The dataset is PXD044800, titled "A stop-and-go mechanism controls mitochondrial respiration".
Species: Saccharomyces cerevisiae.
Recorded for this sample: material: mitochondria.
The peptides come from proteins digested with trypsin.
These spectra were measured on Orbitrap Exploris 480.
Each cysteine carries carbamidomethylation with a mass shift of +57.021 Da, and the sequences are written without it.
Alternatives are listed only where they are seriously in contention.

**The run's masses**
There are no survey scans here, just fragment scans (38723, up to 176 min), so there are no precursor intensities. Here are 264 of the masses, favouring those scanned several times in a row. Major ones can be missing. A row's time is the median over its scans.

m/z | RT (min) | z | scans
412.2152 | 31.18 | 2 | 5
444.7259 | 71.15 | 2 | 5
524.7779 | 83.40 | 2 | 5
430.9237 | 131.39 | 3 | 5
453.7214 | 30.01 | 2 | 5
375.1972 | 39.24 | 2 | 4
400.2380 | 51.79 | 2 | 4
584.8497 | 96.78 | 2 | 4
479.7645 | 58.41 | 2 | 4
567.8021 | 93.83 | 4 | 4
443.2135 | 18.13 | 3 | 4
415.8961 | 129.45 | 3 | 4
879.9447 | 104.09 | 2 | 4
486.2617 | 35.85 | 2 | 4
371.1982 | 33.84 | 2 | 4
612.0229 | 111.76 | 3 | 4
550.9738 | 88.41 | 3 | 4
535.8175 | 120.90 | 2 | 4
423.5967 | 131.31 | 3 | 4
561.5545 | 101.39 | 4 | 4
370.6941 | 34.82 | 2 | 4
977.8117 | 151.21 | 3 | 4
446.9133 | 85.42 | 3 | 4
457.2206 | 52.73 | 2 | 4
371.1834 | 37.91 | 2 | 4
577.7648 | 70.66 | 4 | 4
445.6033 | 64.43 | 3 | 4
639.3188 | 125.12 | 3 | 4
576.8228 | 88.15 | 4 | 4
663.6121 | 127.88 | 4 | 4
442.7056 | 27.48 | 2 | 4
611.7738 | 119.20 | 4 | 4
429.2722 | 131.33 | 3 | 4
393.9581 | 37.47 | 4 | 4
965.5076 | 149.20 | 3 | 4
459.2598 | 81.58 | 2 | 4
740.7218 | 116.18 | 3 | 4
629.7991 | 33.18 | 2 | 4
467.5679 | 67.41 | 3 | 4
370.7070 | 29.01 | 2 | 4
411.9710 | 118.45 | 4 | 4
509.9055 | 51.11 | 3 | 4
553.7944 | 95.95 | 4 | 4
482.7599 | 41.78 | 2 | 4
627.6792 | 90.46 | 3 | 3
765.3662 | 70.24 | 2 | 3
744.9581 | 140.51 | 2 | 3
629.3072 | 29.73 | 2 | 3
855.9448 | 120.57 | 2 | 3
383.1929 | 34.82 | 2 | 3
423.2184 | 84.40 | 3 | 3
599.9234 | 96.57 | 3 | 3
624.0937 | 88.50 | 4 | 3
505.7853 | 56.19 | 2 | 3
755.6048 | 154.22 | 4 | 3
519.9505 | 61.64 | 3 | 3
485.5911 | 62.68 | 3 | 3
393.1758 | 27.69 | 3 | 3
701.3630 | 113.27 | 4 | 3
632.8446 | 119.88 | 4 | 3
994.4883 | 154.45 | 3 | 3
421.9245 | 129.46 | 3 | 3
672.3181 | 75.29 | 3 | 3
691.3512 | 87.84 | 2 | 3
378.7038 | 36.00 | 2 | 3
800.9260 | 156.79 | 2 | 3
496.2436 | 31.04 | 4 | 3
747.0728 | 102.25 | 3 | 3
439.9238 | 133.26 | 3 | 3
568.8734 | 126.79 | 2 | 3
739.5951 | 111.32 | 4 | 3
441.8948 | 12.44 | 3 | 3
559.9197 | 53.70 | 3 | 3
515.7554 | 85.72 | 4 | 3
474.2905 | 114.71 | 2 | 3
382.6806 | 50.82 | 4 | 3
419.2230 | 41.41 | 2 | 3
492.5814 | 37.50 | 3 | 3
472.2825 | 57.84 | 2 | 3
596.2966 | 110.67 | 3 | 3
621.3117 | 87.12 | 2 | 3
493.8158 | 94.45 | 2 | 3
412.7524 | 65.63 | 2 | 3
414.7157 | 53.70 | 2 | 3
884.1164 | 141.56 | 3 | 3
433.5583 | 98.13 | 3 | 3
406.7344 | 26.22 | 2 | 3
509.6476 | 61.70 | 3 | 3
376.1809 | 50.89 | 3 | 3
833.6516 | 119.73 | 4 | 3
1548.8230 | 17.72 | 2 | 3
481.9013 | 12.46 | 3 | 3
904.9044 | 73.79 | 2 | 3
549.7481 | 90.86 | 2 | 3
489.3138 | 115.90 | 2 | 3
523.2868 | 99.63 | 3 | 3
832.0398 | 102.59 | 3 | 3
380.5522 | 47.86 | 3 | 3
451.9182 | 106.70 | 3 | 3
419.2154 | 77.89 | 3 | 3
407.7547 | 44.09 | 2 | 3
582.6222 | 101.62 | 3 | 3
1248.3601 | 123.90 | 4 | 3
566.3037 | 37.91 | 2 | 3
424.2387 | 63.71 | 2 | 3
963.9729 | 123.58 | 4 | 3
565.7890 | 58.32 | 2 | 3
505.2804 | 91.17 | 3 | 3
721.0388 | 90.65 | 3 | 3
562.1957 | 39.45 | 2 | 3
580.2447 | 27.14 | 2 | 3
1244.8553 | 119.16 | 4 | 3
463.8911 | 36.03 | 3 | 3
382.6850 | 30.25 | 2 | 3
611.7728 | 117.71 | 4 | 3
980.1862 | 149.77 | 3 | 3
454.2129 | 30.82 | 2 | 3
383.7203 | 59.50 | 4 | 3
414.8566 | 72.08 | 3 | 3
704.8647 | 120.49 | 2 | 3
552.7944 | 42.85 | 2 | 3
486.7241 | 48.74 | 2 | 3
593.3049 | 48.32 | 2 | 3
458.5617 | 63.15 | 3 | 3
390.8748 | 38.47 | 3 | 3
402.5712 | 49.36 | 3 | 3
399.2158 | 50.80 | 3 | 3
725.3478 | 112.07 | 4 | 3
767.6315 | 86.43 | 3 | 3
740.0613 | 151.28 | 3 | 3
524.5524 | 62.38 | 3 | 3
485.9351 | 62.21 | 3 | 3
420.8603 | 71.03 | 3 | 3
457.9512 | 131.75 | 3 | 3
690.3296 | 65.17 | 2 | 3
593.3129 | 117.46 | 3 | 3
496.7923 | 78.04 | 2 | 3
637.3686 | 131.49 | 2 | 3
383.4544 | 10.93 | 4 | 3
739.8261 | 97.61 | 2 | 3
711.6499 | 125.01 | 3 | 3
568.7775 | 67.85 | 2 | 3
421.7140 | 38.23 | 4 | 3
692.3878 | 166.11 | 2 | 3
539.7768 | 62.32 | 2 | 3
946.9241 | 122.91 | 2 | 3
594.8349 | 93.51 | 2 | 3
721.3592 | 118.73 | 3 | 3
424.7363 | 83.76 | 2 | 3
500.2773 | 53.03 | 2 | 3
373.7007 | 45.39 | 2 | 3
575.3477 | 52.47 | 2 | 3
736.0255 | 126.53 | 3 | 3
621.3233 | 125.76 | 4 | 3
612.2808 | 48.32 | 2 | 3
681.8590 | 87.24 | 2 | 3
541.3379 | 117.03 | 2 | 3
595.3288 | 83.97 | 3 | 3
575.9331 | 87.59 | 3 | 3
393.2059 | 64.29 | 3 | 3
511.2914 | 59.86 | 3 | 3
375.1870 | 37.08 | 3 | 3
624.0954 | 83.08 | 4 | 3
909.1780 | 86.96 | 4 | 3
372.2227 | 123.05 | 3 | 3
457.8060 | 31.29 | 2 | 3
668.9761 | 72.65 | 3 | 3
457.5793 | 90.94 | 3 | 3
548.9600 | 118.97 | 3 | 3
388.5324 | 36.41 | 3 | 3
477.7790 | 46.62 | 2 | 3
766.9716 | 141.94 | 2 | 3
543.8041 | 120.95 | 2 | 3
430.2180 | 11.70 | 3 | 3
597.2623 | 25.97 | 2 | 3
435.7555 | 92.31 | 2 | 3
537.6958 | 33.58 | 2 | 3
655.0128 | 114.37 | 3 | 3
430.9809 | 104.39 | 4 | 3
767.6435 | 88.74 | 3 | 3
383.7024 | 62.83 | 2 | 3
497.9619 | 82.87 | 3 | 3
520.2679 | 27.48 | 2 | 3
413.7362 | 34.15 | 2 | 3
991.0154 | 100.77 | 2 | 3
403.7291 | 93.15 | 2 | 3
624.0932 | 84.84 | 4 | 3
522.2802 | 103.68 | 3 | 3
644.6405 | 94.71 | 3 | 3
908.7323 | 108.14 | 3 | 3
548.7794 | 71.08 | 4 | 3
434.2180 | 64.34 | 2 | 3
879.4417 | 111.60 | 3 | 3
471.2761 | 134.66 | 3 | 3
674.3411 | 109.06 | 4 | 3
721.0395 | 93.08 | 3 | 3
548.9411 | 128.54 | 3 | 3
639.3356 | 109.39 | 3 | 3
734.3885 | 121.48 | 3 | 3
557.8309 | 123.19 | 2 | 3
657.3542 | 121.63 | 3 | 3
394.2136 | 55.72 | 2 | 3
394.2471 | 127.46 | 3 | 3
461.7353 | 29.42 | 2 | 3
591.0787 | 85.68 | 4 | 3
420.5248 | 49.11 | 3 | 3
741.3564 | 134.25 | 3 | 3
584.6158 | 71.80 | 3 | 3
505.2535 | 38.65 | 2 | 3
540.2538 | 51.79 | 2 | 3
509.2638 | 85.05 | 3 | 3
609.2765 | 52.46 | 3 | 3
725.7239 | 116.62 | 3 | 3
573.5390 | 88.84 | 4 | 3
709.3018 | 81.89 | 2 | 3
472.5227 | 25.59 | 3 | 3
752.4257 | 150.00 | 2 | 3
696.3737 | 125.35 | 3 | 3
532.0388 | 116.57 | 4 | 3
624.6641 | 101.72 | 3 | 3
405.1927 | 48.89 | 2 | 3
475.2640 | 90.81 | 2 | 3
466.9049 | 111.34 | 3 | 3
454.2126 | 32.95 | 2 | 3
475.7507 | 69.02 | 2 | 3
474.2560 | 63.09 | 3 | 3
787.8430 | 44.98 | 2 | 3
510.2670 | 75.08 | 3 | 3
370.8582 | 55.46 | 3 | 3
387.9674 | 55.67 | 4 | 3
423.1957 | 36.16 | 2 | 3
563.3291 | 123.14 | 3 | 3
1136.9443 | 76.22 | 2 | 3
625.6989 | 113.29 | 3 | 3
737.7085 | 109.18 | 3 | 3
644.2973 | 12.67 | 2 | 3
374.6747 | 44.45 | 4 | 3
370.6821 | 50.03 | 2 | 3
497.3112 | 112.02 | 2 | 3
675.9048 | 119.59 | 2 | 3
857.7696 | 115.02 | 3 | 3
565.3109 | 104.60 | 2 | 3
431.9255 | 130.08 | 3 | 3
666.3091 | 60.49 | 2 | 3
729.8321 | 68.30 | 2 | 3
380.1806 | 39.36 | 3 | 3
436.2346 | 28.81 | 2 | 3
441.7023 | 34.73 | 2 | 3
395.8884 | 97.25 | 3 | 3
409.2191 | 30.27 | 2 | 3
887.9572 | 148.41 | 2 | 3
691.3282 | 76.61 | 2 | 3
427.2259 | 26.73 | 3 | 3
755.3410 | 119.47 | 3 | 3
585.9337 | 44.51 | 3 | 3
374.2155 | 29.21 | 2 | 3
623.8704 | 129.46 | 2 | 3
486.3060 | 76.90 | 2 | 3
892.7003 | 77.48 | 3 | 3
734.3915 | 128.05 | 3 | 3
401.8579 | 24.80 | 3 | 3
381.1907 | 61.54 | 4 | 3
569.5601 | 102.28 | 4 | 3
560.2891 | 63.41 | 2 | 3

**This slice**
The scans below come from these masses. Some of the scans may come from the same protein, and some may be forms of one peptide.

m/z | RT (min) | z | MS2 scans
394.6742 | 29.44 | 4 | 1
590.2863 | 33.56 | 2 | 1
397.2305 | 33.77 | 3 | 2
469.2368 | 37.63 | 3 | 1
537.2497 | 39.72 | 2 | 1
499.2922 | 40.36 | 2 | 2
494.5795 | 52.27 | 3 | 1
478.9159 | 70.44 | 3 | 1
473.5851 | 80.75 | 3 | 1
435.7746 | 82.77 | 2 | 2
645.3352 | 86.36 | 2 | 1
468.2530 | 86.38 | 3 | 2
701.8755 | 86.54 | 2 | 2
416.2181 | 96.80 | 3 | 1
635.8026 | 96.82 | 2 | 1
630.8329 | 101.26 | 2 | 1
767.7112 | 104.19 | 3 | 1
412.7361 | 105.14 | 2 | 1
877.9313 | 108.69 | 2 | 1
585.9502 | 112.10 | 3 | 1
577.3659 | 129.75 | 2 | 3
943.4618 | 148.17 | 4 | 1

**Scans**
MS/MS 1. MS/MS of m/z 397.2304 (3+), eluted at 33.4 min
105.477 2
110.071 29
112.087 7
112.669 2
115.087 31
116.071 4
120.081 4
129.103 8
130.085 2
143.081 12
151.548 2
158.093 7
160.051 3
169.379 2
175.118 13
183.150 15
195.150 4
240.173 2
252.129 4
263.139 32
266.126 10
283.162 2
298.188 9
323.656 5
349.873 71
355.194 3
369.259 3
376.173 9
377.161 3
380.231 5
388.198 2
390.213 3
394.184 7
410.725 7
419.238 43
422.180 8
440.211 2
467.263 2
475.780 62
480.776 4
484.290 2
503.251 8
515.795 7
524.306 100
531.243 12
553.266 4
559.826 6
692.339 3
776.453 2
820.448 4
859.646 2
Ions assigned: 112.09 [Imm-R-NH3], 115.09 [a2], 143.08 [b2], 158.09 [y1-NH3], 175.12 [y1], 349.87 [y9+++], 355.19 [y6++], 390.21 [y4], 410.73 [y7-NH3++], 419.24 [y7++], 467.26 [y8-NH3++], 475.78 [y8++], 515.80 [y9-NH3++], 524.31 [y9++], 553.27 [y5], 559.83 [y10++], 692.34 [y6-NH3], 820.45 [y7-NH3]
Plausible peptides:
* AAPIKRYTGGR [secure]

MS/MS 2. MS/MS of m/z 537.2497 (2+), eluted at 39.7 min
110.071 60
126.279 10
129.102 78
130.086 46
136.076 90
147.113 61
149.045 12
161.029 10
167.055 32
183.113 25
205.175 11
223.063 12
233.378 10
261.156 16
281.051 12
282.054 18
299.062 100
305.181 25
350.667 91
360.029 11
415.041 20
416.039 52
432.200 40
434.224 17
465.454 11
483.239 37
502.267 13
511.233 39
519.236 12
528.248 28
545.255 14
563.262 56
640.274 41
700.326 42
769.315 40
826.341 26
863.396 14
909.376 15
Ions assigned: 110.07 [Imm-H], 129.10 [y1-H2O], 130.09 [y1-NH3], 136.08 [Imm-Y], 147.11 [y1], 183.11 [a2], 305.18 [y3], 350.67 [y6++], 432.20 [y7++], 434.22 [y4], 483.24 [a4], 511.23 [b4], 528.25 [parent-H2O++], 545.26 [y5-H2O], 563.26 [y5], 640.27 [b5], 700.33 [y6], 769.32 [b6], 826.34 [b7], 863.40 [y7], 909.38 [b8-H2O]
Plausible peptides:
* (pyro)-QVYHEEGTK [secure]

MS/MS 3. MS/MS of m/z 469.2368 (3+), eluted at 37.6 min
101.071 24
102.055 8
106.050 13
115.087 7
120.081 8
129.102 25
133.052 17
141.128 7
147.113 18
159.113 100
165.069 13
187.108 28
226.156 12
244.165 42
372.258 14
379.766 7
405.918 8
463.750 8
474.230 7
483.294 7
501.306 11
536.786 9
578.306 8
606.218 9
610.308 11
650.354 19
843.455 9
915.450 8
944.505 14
Ions assigned: 101.07 [Imm-Q], 129.10 [y1-H2O], 147.11 [y1], 159.11 [a2], 187.11 [b2], 226.16 [y2-H2O], 244.17 [y2], 372.26 [y3], 463.75 [y8-H2O++], 483.29 [y4-H2O], 501.31 [y4], 536.79 [y9++], 578.31 [y10-CH4SO++], 610.31 [y10++], 843.46 [y7], 944.51 [y8]
Plausible peptides:
* SVM(ox)QTDNLQ(deam)KPK [probable]
* SVM(ox)QTDN(deam)LQKPK [outside chance]
The peaks do not settle the modification site.

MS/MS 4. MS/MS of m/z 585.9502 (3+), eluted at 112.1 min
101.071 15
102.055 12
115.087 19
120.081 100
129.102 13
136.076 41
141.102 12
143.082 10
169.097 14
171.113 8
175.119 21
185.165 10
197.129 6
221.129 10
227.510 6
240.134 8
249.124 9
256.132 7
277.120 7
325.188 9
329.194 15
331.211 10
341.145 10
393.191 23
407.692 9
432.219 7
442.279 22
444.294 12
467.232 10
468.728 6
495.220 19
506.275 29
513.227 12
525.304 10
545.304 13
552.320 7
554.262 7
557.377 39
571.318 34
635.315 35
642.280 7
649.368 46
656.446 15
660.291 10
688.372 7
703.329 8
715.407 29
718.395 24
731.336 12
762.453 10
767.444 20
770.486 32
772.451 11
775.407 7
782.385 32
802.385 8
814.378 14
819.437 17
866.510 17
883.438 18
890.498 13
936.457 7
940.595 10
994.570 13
Ions assigned: 102.06 [Imm-E], 115.09 [a2], 120.08 [Imm-F], 143.08 [b2], 175.12 [y1], 240.13 [b3], 329.19 [y3-CH4SO], 341.15 [int(PAN(deam)G)], 393.19 [y3], 442.28 [y4-CH4SO], 467.23 [int(FATF)], 468.73 [y8-H2O++], 506.28 [y4], 513.23 [int(PAN(deam)GAT)], 554.26 [b7], 571.32 [y5-CH4SO], 635.32 [y5], 782.39 [y6], 802.39 [b9], 819.44 [y7-CH4SO], 883.44 [y7], 936.46 [y8-H2O]
Plausible peptides:
* AAPAN(deam)GATFATFELAM(ox)R [probable]

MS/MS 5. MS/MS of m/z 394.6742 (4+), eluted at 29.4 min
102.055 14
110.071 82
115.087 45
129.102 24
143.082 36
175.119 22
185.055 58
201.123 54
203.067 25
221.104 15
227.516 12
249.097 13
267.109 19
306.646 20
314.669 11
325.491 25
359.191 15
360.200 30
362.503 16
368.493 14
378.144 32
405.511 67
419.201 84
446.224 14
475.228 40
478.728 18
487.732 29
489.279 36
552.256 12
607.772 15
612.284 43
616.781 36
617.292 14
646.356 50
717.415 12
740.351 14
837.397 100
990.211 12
Ions assigned: 102.06 [Imm-E], 110.07 [Imm-H], 175.12 [y1], 203.07 [a2], 249.10 [int(EH-H2O)], 267.11 [int(EH)], 306.65 [y5++], 325.49 [y8+++], 360.20 [y3], 419.20 [y7++], 475.23 [y4], 478.73 [y8-H2O++], 487.73 [y8++], 552.26 [y9++], 607.77 [y10-H2O++], 612.28 [y5], 616.78 [y10++], 740.35 [y6], 837.40 [y7]
Plausible peptides:
* DDLEEHPQHDNAR [secure]

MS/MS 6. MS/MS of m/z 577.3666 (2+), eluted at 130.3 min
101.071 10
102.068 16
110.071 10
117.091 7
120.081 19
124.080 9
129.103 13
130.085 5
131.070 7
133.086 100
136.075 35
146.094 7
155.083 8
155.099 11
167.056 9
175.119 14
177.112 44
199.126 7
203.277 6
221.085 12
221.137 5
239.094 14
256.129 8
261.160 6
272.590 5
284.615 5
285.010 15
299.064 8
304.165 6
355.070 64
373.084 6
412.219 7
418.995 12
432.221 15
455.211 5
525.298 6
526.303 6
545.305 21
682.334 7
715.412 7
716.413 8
Ions assigned: -
Plausible peptides: unidentified

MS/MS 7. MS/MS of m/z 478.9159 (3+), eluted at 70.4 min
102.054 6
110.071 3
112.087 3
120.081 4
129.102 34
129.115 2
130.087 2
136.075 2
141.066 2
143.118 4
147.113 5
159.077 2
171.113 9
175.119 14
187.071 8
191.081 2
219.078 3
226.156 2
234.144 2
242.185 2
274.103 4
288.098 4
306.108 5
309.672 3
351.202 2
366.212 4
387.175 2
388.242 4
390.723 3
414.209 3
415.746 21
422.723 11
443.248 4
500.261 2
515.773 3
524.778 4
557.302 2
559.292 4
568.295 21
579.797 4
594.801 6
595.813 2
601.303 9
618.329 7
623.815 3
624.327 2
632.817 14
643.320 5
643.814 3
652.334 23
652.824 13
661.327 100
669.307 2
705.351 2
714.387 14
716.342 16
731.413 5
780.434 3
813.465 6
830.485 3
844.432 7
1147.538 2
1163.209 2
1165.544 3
Ions assigned: 102.05 [Imm-E], 112.09 [Imm-R-NH3], 129.12 [Imm-R], 143.12 [a2], 159.08 [int(GE-CO)], 171.11 [b2], 175.12 [y1], 187.07 [int(GE)], 274.10 [int(GES)], 288.10 [int(SW(diox)-H2O)], 306.11 [int(SW(diox))], 309.67 [y5++], 366.21 [y6++], 388.24 [y3], 415.75 [y7++], 443.25 [int(VITE)], 500.26 [y4-NH3], 515.77 [y8-H2O++], 524.78 [y8++], 559.29 [y9-H2O++], 568.30 [y9++], 601.30 [y5-NH3], 618.33 [y5], 623.82 [y10-H2O++], 632.82 [y10++], 661.33 [y11++], 714.39 [y6-NH3], 731.41 [y6], 813.47 [y7-NH3], 830.49 [y7]
Plausible peptides:
* IGESW(diox)VITEGRR [probable]

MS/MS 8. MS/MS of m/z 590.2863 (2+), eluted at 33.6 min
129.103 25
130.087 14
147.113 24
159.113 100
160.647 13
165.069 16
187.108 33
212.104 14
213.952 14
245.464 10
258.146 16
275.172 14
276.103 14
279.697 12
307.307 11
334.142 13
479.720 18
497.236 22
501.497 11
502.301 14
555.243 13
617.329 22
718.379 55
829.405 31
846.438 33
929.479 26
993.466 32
Compared with scan 3, the neutral mass is about 226.13 Da lighter. Shared peaks include that scan's b2 and y1. Moved by the same mass, divided by the ion's charge: scan 3's y4 to 275.17 (y2 here), y7 to 617.33 (y5 here), y8 to 718.38 (y6 here), y10++ to 497.24 (y8++ here).
Ions assigned: 129.10 [y1-H2O], 130.09 [y1-NH3], 147.11 [y1], 159.11 [a2], 187.11 [b2], 258.15 [y2-NH3], 275.17 [y2], 276.10 [int(M(ox)Q)], 334.14 [b3], 497.24 [y8++], 502.30 [y4], 617.33 [y5], 718.38 [y6], 829.41 [y7-NH3], 846.44 [y7], 993.47 [y8]
Plausible peptides:
* SVM(ox)QTDNLQK [secure]

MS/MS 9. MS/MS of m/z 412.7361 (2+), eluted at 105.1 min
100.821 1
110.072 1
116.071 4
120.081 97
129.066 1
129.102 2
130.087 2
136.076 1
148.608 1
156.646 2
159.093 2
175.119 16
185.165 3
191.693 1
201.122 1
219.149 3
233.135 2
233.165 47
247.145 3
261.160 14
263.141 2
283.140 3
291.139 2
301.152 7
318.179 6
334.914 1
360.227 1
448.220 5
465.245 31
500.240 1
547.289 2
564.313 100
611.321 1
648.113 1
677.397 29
Ions assigned: 120.08 [Imm-F], 129.10 [y1-H2O], 130.09 [y1-NH3], 261.16 [y2], 301.15 [y3-NH3], 318.18 [y3], 360.23 [int(FLV)], 564.31 [b5], 677.40 [y6]
Plausible peptides:
* FFLVGNK [uncertain]
* FLFVGNK [outside chance]
The order of two neighbouring residues is in doubt.

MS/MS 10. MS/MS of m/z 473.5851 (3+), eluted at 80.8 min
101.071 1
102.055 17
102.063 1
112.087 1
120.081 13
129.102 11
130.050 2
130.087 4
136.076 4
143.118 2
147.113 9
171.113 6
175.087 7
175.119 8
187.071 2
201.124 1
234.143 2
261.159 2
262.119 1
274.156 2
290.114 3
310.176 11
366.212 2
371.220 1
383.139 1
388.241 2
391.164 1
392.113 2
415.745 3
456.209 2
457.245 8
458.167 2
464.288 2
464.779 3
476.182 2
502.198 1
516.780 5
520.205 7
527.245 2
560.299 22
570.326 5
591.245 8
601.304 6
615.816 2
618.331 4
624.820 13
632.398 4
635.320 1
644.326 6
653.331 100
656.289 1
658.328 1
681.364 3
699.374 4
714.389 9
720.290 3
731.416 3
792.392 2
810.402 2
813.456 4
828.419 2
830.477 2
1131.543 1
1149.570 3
Against scan 7, the neutral mass is about 15.99 Da lighter. Recurring here: that scan's b2, y1, y3, y5, y6, y6++, y7 and y7++. Moved by the same mass, divided by the ion's charge: scan 7's y8++ to 516.78, y9++ to 560.30, y10++ to 624.82, y11++ to 653.33.
Ions assigned: 102.06 [Imm-E], 112.09 [Imm-R-NH3], 143.12 [a2], 171.11 [b2], 175.12 [y1], 187.07 [int(GE)], 262.12 [int(SW(ox)-CO)], 290.11 [int(SW(ox))], 366.21 [y6++], 388.24 [y3], 415.75 [y7++], 516.78 [y8++], 560.30 [y9++], 601.30 [y5-NH3], 615.82 [y10-H2O++], 618.33 [y5], 624.82 [y10++], 644.33 [y11-H2O++], 653.33 [y11++], 714.39 [y6-NH3], 731.42 [y6], 813.46 [y7-NH3], 830.48 [y7]
Plausible peptides:
* IGESW(ox)VITEGRR [probable]

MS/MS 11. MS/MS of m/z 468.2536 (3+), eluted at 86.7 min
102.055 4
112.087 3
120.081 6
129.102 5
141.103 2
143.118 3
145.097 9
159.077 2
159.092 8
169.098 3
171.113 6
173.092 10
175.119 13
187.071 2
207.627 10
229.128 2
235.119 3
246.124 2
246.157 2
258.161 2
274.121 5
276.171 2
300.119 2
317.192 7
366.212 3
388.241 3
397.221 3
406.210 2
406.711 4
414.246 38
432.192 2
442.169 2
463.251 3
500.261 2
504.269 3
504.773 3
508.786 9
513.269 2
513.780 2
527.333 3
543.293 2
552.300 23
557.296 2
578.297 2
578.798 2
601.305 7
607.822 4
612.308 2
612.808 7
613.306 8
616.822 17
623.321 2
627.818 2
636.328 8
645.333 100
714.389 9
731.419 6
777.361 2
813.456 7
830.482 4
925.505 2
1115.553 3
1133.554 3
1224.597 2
Relative to scan 10, this peptide measures about 15.99 Da lighter. The peaks in common include scan 10's b2, y1, y3, y6, y6++ and y7. Shifted by that mass, divided by the ion's charge: scan 10's y8++ to 508.79, y9++ to 552.30, y10++ to 616.82, y11++ to 645.33.
Ions assigned: 102.06 [Imm-E], 112.09 [Imm-R-NH3], 143.12 [a2], 159.08 [int(GE-CO)], 159.09 [Imm-W], 171.11 [b2], 175.12 [y1], 187.07 [int(GE)], 366.21 [y6++], 388.24 [y3], 500.26 [y4-NH3], 508.79 [y8++], 543.29 [y9-H2O++], 552.30 [y9++], 601.31 [y5-NH3], 607.82 [y10-H2O++], 616.82 [y10++], 636.33 [y11-H2O++], 645.33 [y11++], 714.39 [y6-NH3], 731.42 [y6], 813.46 [y7-NH3], 830.48 [y7]
Plausible peptides:
* IGESWVITEGRR [secure]

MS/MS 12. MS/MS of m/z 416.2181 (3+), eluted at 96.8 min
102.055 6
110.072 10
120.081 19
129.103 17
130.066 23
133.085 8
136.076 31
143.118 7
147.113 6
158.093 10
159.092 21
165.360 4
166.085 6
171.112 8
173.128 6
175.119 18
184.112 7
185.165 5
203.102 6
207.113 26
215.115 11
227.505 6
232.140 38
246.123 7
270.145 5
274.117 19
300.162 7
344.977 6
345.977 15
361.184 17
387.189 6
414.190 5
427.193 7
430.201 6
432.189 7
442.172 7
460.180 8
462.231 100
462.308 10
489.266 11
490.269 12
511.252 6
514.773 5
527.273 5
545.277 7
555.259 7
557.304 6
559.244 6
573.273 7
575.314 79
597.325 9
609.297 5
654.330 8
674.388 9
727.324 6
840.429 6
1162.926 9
Compared with scan 11, this peptide measures about 156.11 Da lighter. Recurring here: scan 11's b2 and y1. Shifted by that mass: scan 11's y3 to 232.14 (y2 here), y6 to 575.31 (y5 here), y7 to 674.39 (y6 here).
Ions assigned: 102.06 [Imm-E], 143.12 [a2], 158.09 [y1-NH3], 159.09 [Imm-W], 171.11 [b2], 175.12 [y1], 215.12 [y2-NH3], 232.14 [y2], 246.12 [int(SW-CO)], 274.12 [int(SW)], 361.18 [y3], 387.19 [b4], 462.23 [y4], 555.26 [b5-H2O], 557.30 [y5-H2O], 573.27 [b5], 575.31 [y5], 654.33 [b6-H2O], 674.39 [y6]
Plausible peptides:
* IGESWVITEGR [secure]

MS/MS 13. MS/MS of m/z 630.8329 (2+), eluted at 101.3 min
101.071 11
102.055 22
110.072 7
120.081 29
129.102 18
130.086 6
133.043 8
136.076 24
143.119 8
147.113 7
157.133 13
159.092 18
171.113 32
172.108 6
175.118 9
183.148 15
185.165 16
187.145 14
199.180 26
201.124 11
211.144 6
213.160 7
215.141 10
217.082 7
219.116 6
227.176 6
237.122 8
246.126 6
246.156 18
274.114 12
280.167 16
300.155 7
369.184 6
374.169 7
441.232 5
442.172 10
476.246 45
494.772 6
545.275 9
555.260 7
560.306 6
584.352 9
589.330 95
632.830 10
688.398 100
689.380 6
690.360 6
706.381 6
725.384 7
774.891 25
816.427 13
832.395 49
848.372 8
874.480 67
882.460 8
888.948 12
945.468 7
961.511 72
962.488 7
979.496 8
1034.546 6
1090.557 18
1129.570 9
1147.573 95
Compared with scan 12, the neutral mass is about 14.02 Da heavier. Recurring here: scan 12's b2 and y1. Moved by the same mass: that scan's y4 to 476.25, y5 to 589.33, y6 to 688.40.
Ions assigned: 102.06 [Imm-E], 143.12 [a2], 159.09 [Imm-W], 171.11 [b2], 175.12 [y1], 185.17 [int(VI-CO)], 187.15 [int(IT-CO)], 213.16 [int(VI)], 215.14 [int(IT)], 217.08 [int(ES)], 300.16 [b3], 476.25 [y4], 555.26 [b5-H2O], 589.33 [y5], 688.40 [y6], 874.48 [y7], 961.51 [y8], 1090.56 [y9], 1129.57 [y10-H2O], 1147.57 [y10]
Plausible peptides:
* IGESWVITE(me)GR [uncertain]
* IGESWVITEGR(me) [outside chance]
The peaks do not settle the modification site.

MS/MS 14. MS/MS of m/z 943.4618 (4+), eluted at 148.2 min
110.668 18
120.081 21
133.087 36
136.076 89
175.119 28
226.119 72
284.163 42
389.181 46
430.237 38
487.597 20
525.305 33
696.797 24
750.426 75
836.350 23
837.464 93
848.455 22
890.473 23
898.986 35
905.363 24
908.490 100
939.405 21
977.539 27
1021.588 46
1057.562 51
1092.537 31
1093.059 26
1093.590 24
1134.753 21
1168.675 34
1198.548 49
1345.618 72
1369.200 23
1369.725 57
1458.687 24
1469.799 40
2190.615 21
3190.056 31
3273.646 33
Ions assigned: 120.08 [Imm-F], 136.08 [Imm-Y], 175.12 [y1], 226.12 [int(PQ)], 389.18 [int(PQY)], 750.43 [y6], 836.35 [b8], 837.46 [y7], 848.46 [y16++], 890.47 [y8-H2O], 898.99 [y17++], 905.36 [b9-H2O], 908.49 [y8], 1021.59 [y9], 1369.73 [y12]
Plausible peptides:
* NADM(ox)SSTLSLPQYYACGVTGGIVNSFLASPIEHVR [probable]

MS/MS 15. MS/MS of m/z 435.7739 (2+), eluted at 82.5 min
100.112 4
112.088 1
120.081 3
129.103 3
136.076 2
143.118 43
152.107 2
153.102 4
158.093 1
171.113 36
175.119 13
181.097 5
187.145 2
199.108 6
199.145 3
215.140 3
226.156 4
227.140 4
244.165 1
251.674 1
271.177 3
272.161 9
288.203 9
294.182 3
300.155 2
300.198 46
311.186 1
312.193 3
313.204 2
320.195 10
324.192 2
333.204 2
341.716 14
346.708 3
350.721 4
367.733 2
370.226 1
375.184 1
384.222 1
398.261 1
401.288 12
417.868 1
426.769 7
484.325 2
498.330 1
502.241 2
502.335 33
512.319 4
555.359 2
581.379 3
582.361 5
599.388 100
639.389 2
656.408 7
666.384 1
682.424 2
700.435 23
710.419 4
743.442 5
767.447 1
Ions assigned: 112.09 [Imm-R-NH3], 143.12 [a2], 153.10 [b2-H2O], 158.09 [y1-NH3], 171.11 [b2], 175.12 [y1], 181.10 [int(TP-H2O)], 187.15 [int(LT-CO)], 199.11 [int(TP)], 215.14 [int(LT)], 244.17 [a3], 251.67 [y4++], 271.18 [y2-NH3], 272.16 [b3], 288.20 [y2], 294.18 [int(LTP-H2O)], 300.16 [int(TPT)], 300.20 [y5++], 312.19 [int(LTP)], 341.72 [y6-H2O++], 350.72 [y6++], 398.26 [y7-H2O++], 401.29 [y3], 426.77 [parent-H2O++], 484.33 [y4-H2O], 502.34 [y4], 581.38 [y5-H2O], 582.36 [y5-NH3], 599.39 [y5], 682.42 [y6-H2O], 700.44 [y6]
Plausible peptides:
* GLTPTILR [secure]

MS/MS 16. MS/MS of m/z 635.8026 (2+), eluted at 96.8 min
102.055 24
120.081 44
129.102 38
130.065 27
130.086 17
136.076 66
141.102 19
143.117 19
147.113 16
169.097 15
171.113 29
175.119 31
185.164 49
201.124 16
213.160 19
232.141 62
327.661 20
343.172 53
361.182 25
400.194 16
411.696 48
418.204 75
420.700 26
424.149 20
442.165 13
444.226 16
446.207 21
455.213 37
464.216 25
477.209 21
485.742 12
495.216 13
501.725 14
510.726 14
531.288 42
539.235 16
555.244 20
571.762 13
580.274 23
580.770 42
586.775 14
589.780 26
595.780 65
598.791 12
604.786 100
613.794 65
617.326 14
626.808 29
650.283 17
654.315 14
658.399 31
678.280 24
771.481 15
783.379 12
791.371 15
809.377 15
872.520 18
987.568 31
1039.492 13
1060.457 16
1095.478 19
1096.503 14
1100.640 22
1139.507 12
Compared with scan 12, this peptide measures about 23.96 Da heavier. Shared peaks include that scan's b2, y1, y2 and y3.
Ions assigned: 102.06 [Imm-E], 143.12 [a2], 171.11 [b2], 175.12 [y1], 232.14 [y2], 343.17 [y3-H2O], 361.18 [y3], 678.28 [b6-H2O], 791.37 [b7-H2O], 809.38 [b7], 1139.51 [y10-H2O]
Plausible peptides:
* IGESWVITEGR with an aluminium ion in place of three protons (+23.958 Da); the site is not settled [probable]

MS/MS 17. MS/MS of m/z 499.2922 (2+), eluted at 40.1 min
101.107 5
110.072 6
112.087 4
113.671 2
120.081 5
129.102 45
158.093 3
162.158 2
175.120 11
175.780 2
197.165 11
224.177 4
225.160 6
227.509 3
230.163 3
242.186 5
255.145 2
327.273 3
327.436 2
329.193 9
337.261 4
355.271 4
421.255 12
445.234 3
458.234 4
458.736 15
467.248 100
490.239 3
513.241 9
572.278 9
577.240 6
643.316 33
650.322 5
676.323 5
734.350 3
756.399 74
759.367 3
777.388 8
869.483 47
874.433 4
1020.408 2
Ions assigned: 101.11 [a1], 112.09 [Imm-R-NH3], 158.09 [y1-NH3], 175.12 [y1], 224.18 [b2-H2O], 225.16 [b2-NH3], 242.19 [b2], 255.15 [y2-NH3], 327.27 [a3], 329.19 [y3], 337.26 [b3-H2O], 355.27 [b3], 458.23 [y4], 572.28 [y5], 643.32 [y6], 756.40 [y7], 869.48 [y8]
Plausible peptides:
* KLLANEGPR [secure]

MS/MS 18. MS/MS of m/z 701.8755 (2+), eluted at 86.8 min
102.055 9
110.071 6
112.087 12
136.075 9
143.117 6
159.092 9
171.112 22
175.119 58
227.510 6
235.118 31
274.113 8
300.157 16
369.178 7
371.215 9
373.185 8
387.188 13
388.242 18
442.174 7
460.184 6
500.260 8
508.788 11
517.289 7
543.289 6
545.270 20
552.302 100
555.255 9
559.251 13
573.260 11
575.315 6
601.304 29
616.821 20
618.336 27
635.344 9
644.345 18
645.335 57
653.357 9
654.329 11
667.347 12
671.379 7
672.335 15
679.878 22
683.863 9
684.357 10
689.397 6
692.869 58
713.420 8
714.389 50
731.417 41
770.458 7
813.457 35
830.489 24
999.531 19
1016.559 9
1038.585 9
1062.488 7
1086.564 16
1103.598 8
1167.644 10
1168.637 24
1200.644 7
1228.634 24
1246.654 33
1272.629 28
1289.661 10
The same neutral mass as scan 11, in a different charge state and at about the same time. The peaks in common include that scan's y1, y3, y6, y7, y8++, y9++, y10++ and y11++.
Ions assigned: 102.06 [Imm-E], 112.09 [Imm-R-NH3], 143.12 [a2], 159.09 [Imm-W], 171.11 [b2], 175.12 [y1], 300.16 [b3], 369.18 [b4-H2O], 371.22 [y3-NH3], 373.19 [int(SWV)], 387.19 [b4], 388.24 [y3], 460.18 [int(GESW)], 500.26 [y4-NH3], 508.79 [y8++], 517.29 [y4], 543.29 [y9-H2O++], 545.27 [a5], 552.30 [y9++], 555.26 [b5-H2O], 573.26 [b5], 601.30 [y5-NH3], 616.82 [y10++], 618.34 [y5], 644.35 [a6], 645.34 [y11++], 654.33 [b6-H2O], 672.34 [b6], 692.87 [parent-H2O++], 714.39 [y6-NH3], 731.42 [y6], 813.46 [y7-NH3], 830.49 [y7], 999.53 [y8-NH3], 1016.56 [y8], 1086.56 [y9-NH3], 1103.60 [y9], 1200.64 [a11], 1228.63 [b11], 1272.63 [y11-NH3], 1289.66 [y11]
Plausible peptides:
* IGESWVITEGRR [secure]

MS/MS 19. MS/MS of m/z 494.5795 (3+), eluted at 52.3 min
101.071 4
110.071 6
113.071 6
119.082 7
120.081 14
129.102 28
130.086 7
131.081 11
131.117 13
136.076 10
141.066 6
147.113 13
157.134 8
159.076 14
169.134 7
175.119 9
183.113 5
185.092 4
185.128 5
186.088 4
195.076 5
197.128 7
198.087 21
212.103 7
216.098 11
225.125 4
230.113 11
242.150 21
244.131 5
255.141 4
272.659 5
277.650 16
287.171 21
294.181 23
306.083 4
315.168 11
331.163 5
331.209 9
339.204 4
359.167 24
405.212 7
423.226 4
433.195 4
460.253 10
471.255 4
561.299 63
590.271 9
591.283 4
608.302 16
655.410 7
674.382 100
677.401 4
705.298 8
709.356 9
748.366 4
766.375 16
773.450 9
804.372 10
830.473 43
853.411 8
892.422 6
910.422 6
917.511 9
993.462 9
Ions assigned: 101.07 [Imm-Q], 120.08 [Imm-F], 129.10 [y1-H2O], 130.09 [y1-NH3], 147.11 [y1], 225.13 [b2-NH3], 242.15 [b2], 294.18 [y2], 331.16 [int(TQT)], 405.21 [y3-H2O], 423.23 [y3], 471.26 [b4], 591.28 [y5-NH3], 608.30 [y5], 709.36 [y6], 748.37 [y7-H2O], 766.38 [y7], 853.41 [y8], 892.42 [y9-H2O], 910.42 [y9], 993.46 [y10-H2O]
Plausible peptides:
* LQTQTGSGTNAEFK [secure]

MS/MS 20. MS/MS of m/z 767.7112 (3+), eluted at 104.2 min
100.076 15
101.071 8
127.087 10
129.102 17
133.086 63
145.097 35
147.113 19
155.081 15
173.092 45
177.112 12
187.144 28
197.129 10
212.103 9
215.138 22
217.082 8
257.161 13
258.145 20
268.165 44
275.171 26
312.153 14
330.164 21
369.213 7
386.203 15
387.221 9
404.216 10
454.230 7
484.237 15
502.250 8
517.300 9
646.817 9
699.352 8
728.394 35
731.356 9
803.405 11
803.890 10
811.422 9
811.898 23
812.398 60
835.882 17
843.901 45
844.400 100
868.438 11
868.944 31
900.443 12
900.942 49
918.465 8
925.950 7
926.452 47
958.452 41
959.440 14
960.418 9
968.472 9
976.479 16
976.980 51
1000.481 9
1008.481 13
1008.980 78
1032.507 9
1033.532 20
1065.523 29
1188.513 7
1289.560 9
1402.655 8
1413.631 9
Ions assigned: 101.07 [Imm-Q], 129.10 [y1-H2O], 145.10 [a2], 147.11 [y1], 155.08 [b2-H2O], 173.09 [b2], 257.16 [y2-H2O], 258.15 [y2-NH3], 268.17 [b3-H2O], 275.17 [y2], 312.15 [int(LTD-H2O)], 330.16 [int(LTD)], 369.21 [b4-H2O], 386.20 [y3-H2O], 387.22 [b4], 404.22 [y3], 454.23 [int(PNLE)], 484.24 [b5-H2O], 502.25 [b5], 517.30 [y4], 728.39 [y6], 811.90 [y13-CH4SO++], 843.90 [y13++], 868.44 [y14-CH4SO++], 900.44 [y14++], 976.48 [y16-CH4SO++], 1008.48 [y16++]
Plausible peptides:
* ATLTDLPERWENM(ox)PNLEQK [secure]

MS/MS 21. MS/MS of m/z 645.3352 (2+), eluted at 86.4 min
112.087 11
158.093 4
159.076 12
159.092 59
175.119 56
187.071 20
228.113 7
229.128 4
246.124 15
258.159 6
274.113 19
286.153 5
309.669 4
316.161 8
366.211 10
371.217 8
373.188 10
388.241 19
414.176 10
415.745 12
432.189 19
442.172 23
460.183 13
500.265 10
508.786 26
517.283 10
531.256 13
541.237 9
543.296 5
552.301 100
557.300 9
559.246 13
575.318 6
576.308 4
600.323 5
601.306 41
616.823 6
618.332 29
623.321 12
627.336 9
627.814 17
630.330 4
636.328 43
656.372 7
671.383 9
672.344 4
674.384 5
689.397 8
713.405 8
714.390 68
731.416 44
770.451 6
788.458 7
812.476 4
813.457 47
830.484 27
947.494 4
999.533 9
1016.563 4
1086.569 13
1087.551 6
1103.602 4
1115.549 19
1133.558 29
Relative to scan 18, the neutral mass is about 113.08 Da lighter. The peaks in common include that scan's y5, y6, y7, y8, y8++, y9, y9++ and y10++. Moved by the same mass: scan 18's b3 to 187.07 (b2 here), b5 to 460.18 (b4 here), b6 to 559.25 (b5 here), b11 to 1115.55 (b10 here).
Ions assigned: 112.09 [Imm-R-NH3], 158.09 [y1-NH3], 159.08 [a2], 159.09 [Imm-W], 175.12 [y1], 187.07 [b2], 258.16 [int(WV-CO)], 286.15 [int(WV)], 309.67 [y5++], 366.21 [y6++], 371.22 [y3-NH3], 373.19 [int(SWV)], 388.24 [y3], 415.75 [y7++], 432.19 [a4], 442.17 [b4-H2O], 460.18 [b4], 508.79 [y8++], 517.28 [y4], 531.26 [a5], 541.24 [b5-H2O], 543.30 [y9-H2O++], 552.30 [y9++], 559.25 [b5], 600.32 [y5-H2O], 601.31 [y5-NH3], 616.82 [y10++], 618.33 [y5], 636.33 [parent-H2O++], 713.41 [y6-H2O], 714.39 [y6-NH3], 731.42 [y6], 812.48 [y7-H2O], 813.46 [y7-NH3], 830.48 [y7], 999.53 [y8-NH3], 1016.56 [y8], 1086.57 [y9-NH3], 1087.55 [a10], 1103.60 [y9], 1115.55 [b10]
Plausible peptides:
* GESWVITEGRR [secure]

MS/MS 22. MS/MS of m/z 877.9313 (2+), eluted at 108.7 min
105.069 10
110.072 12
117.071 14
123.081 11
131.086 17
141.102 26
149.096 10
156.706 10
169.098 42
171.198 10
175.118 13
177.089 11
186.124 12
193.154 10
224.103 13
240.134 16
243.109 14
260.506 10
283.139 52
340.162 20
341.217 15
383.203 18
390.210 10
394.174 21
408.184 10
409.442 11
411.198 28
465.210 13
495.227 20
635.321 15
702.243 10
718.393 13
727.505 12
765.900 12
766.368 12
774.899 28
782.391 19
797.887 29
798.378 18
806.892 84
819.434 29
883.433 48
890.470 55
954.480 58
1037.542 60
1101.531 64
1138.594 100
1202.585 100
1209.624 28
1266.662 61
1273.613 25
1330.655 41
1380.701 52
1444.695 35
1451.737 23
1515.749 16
Compared with scan 4, the neutral mass is about 0.98 Da lighter. Shared peaks include that scan's b3, y1, y5, y6 and y7.
Ions assigned: 175.12 [y1], 240.13 [b3], 243.11 [int(ANG)], 283.14 [int(PAN)], 340.16 [int(PANG)], 408.18 [b5-NH3], 411.20 [int(PANGA)], 465.21 [b6-NH3], 635.32 [y5], 782.39 [y6], 797.89 [y15-H2O++], 798.38 [y15-NH3++], 806.89 [y15++], 819.43 [y7-CH4SO], 883.43 [y7], 890.47 [y8-CH4SO], 954.48 [y8], 1037.54 [y9-CH4SO], 1101.53 [y9], 1138.59 [y10-CH4SO], 1202.59 [y10], 1209.62 [y11-CH4SO], 1273.61 [y11], 1330.66 [y12], 1444.70 [y13], 1515.75 [y14]
Plausible peptides:
* AAPANGATFATFELAM(ox)R [secure]

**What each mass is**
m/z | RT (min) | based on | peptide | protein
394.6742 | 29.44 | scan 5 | DDLEEHPQHDNAR | YMC1
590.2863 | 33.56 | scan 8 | SVM(ox)QTDNLQK | YMC1
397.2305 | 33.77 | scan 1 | AAPIKRYTGGR | COX26
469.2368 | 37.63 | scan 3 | SVM(ox)QTDNLQ(deam)KPK (site uncertain) | YMC1
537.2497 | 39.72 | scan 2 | (pyro)-QVYHEEGTK | YPR011C
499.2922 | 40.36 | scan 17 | KLLANEGPR | YMC1
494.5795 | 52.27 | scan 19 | LQTQTGSGTNAEFK | YMC1
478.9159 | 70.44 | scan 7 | IGESW(diox)VITEGRR | COX26
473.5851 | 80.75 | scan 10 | IGESW(ox)VITEGRR | COX26
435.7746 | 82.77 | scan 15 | GLTPTILR | YMC1
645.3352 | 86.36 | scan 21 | GESWVITEGRR | COX26
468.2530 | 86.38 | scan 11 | IGESWVITEGRR | COX26
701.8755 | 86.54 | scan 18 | IGESWVITEGRR | COX26
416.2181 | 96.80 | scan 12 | IGESWVITEGR | COX26
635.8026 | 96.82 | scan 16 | IGESWVITEGR with an aluminium ion in place of three protons (+23.958 Da); the site is not settled | COX26
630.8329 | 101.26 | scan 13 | IGESWVITE(me)GR (site uncertain) | COX26
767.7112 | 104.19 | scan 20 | ATLTDLPERWENM(ox)PNLEQK | COX5B
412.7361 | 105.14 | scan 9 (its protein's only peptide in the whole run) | FFLVGNK (only a guess) | YPT11, if the peptide is right (rests on one peptide)
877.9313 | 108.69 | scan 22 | AAPANGATFATFELAM(ox)R | YMC1
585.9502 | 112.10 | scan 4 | AAPAN(deam)GATFATFELAM(ox)R | YMC1
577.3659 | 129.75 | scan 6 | unknown | -
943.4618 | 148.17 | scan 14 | NADM(ox)SSTLSLPQYYACGVTGGIVNSFLASPIEHVR | YMC1

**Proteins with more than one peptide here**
- Scans 1, 7, 10, 11, 12, 13, 16, 18 and 21: 4 peptides of Cytochrome c oxidase subunit 26, mitochondrial (COX26, Q2V2P9). These scans cover residues 13-35 of its 66 residues.
- Scans 3, 4, 5, 8, 14, 15, 17, 19 and 22: 8 peptides of Mitochondrial glycine transporter YMC1 (YMC1, P32331). These scans cover residues 12-24, 68-76, 111-145, 148-161, 179-186, 245-256 and 288-304 of its 307 residues.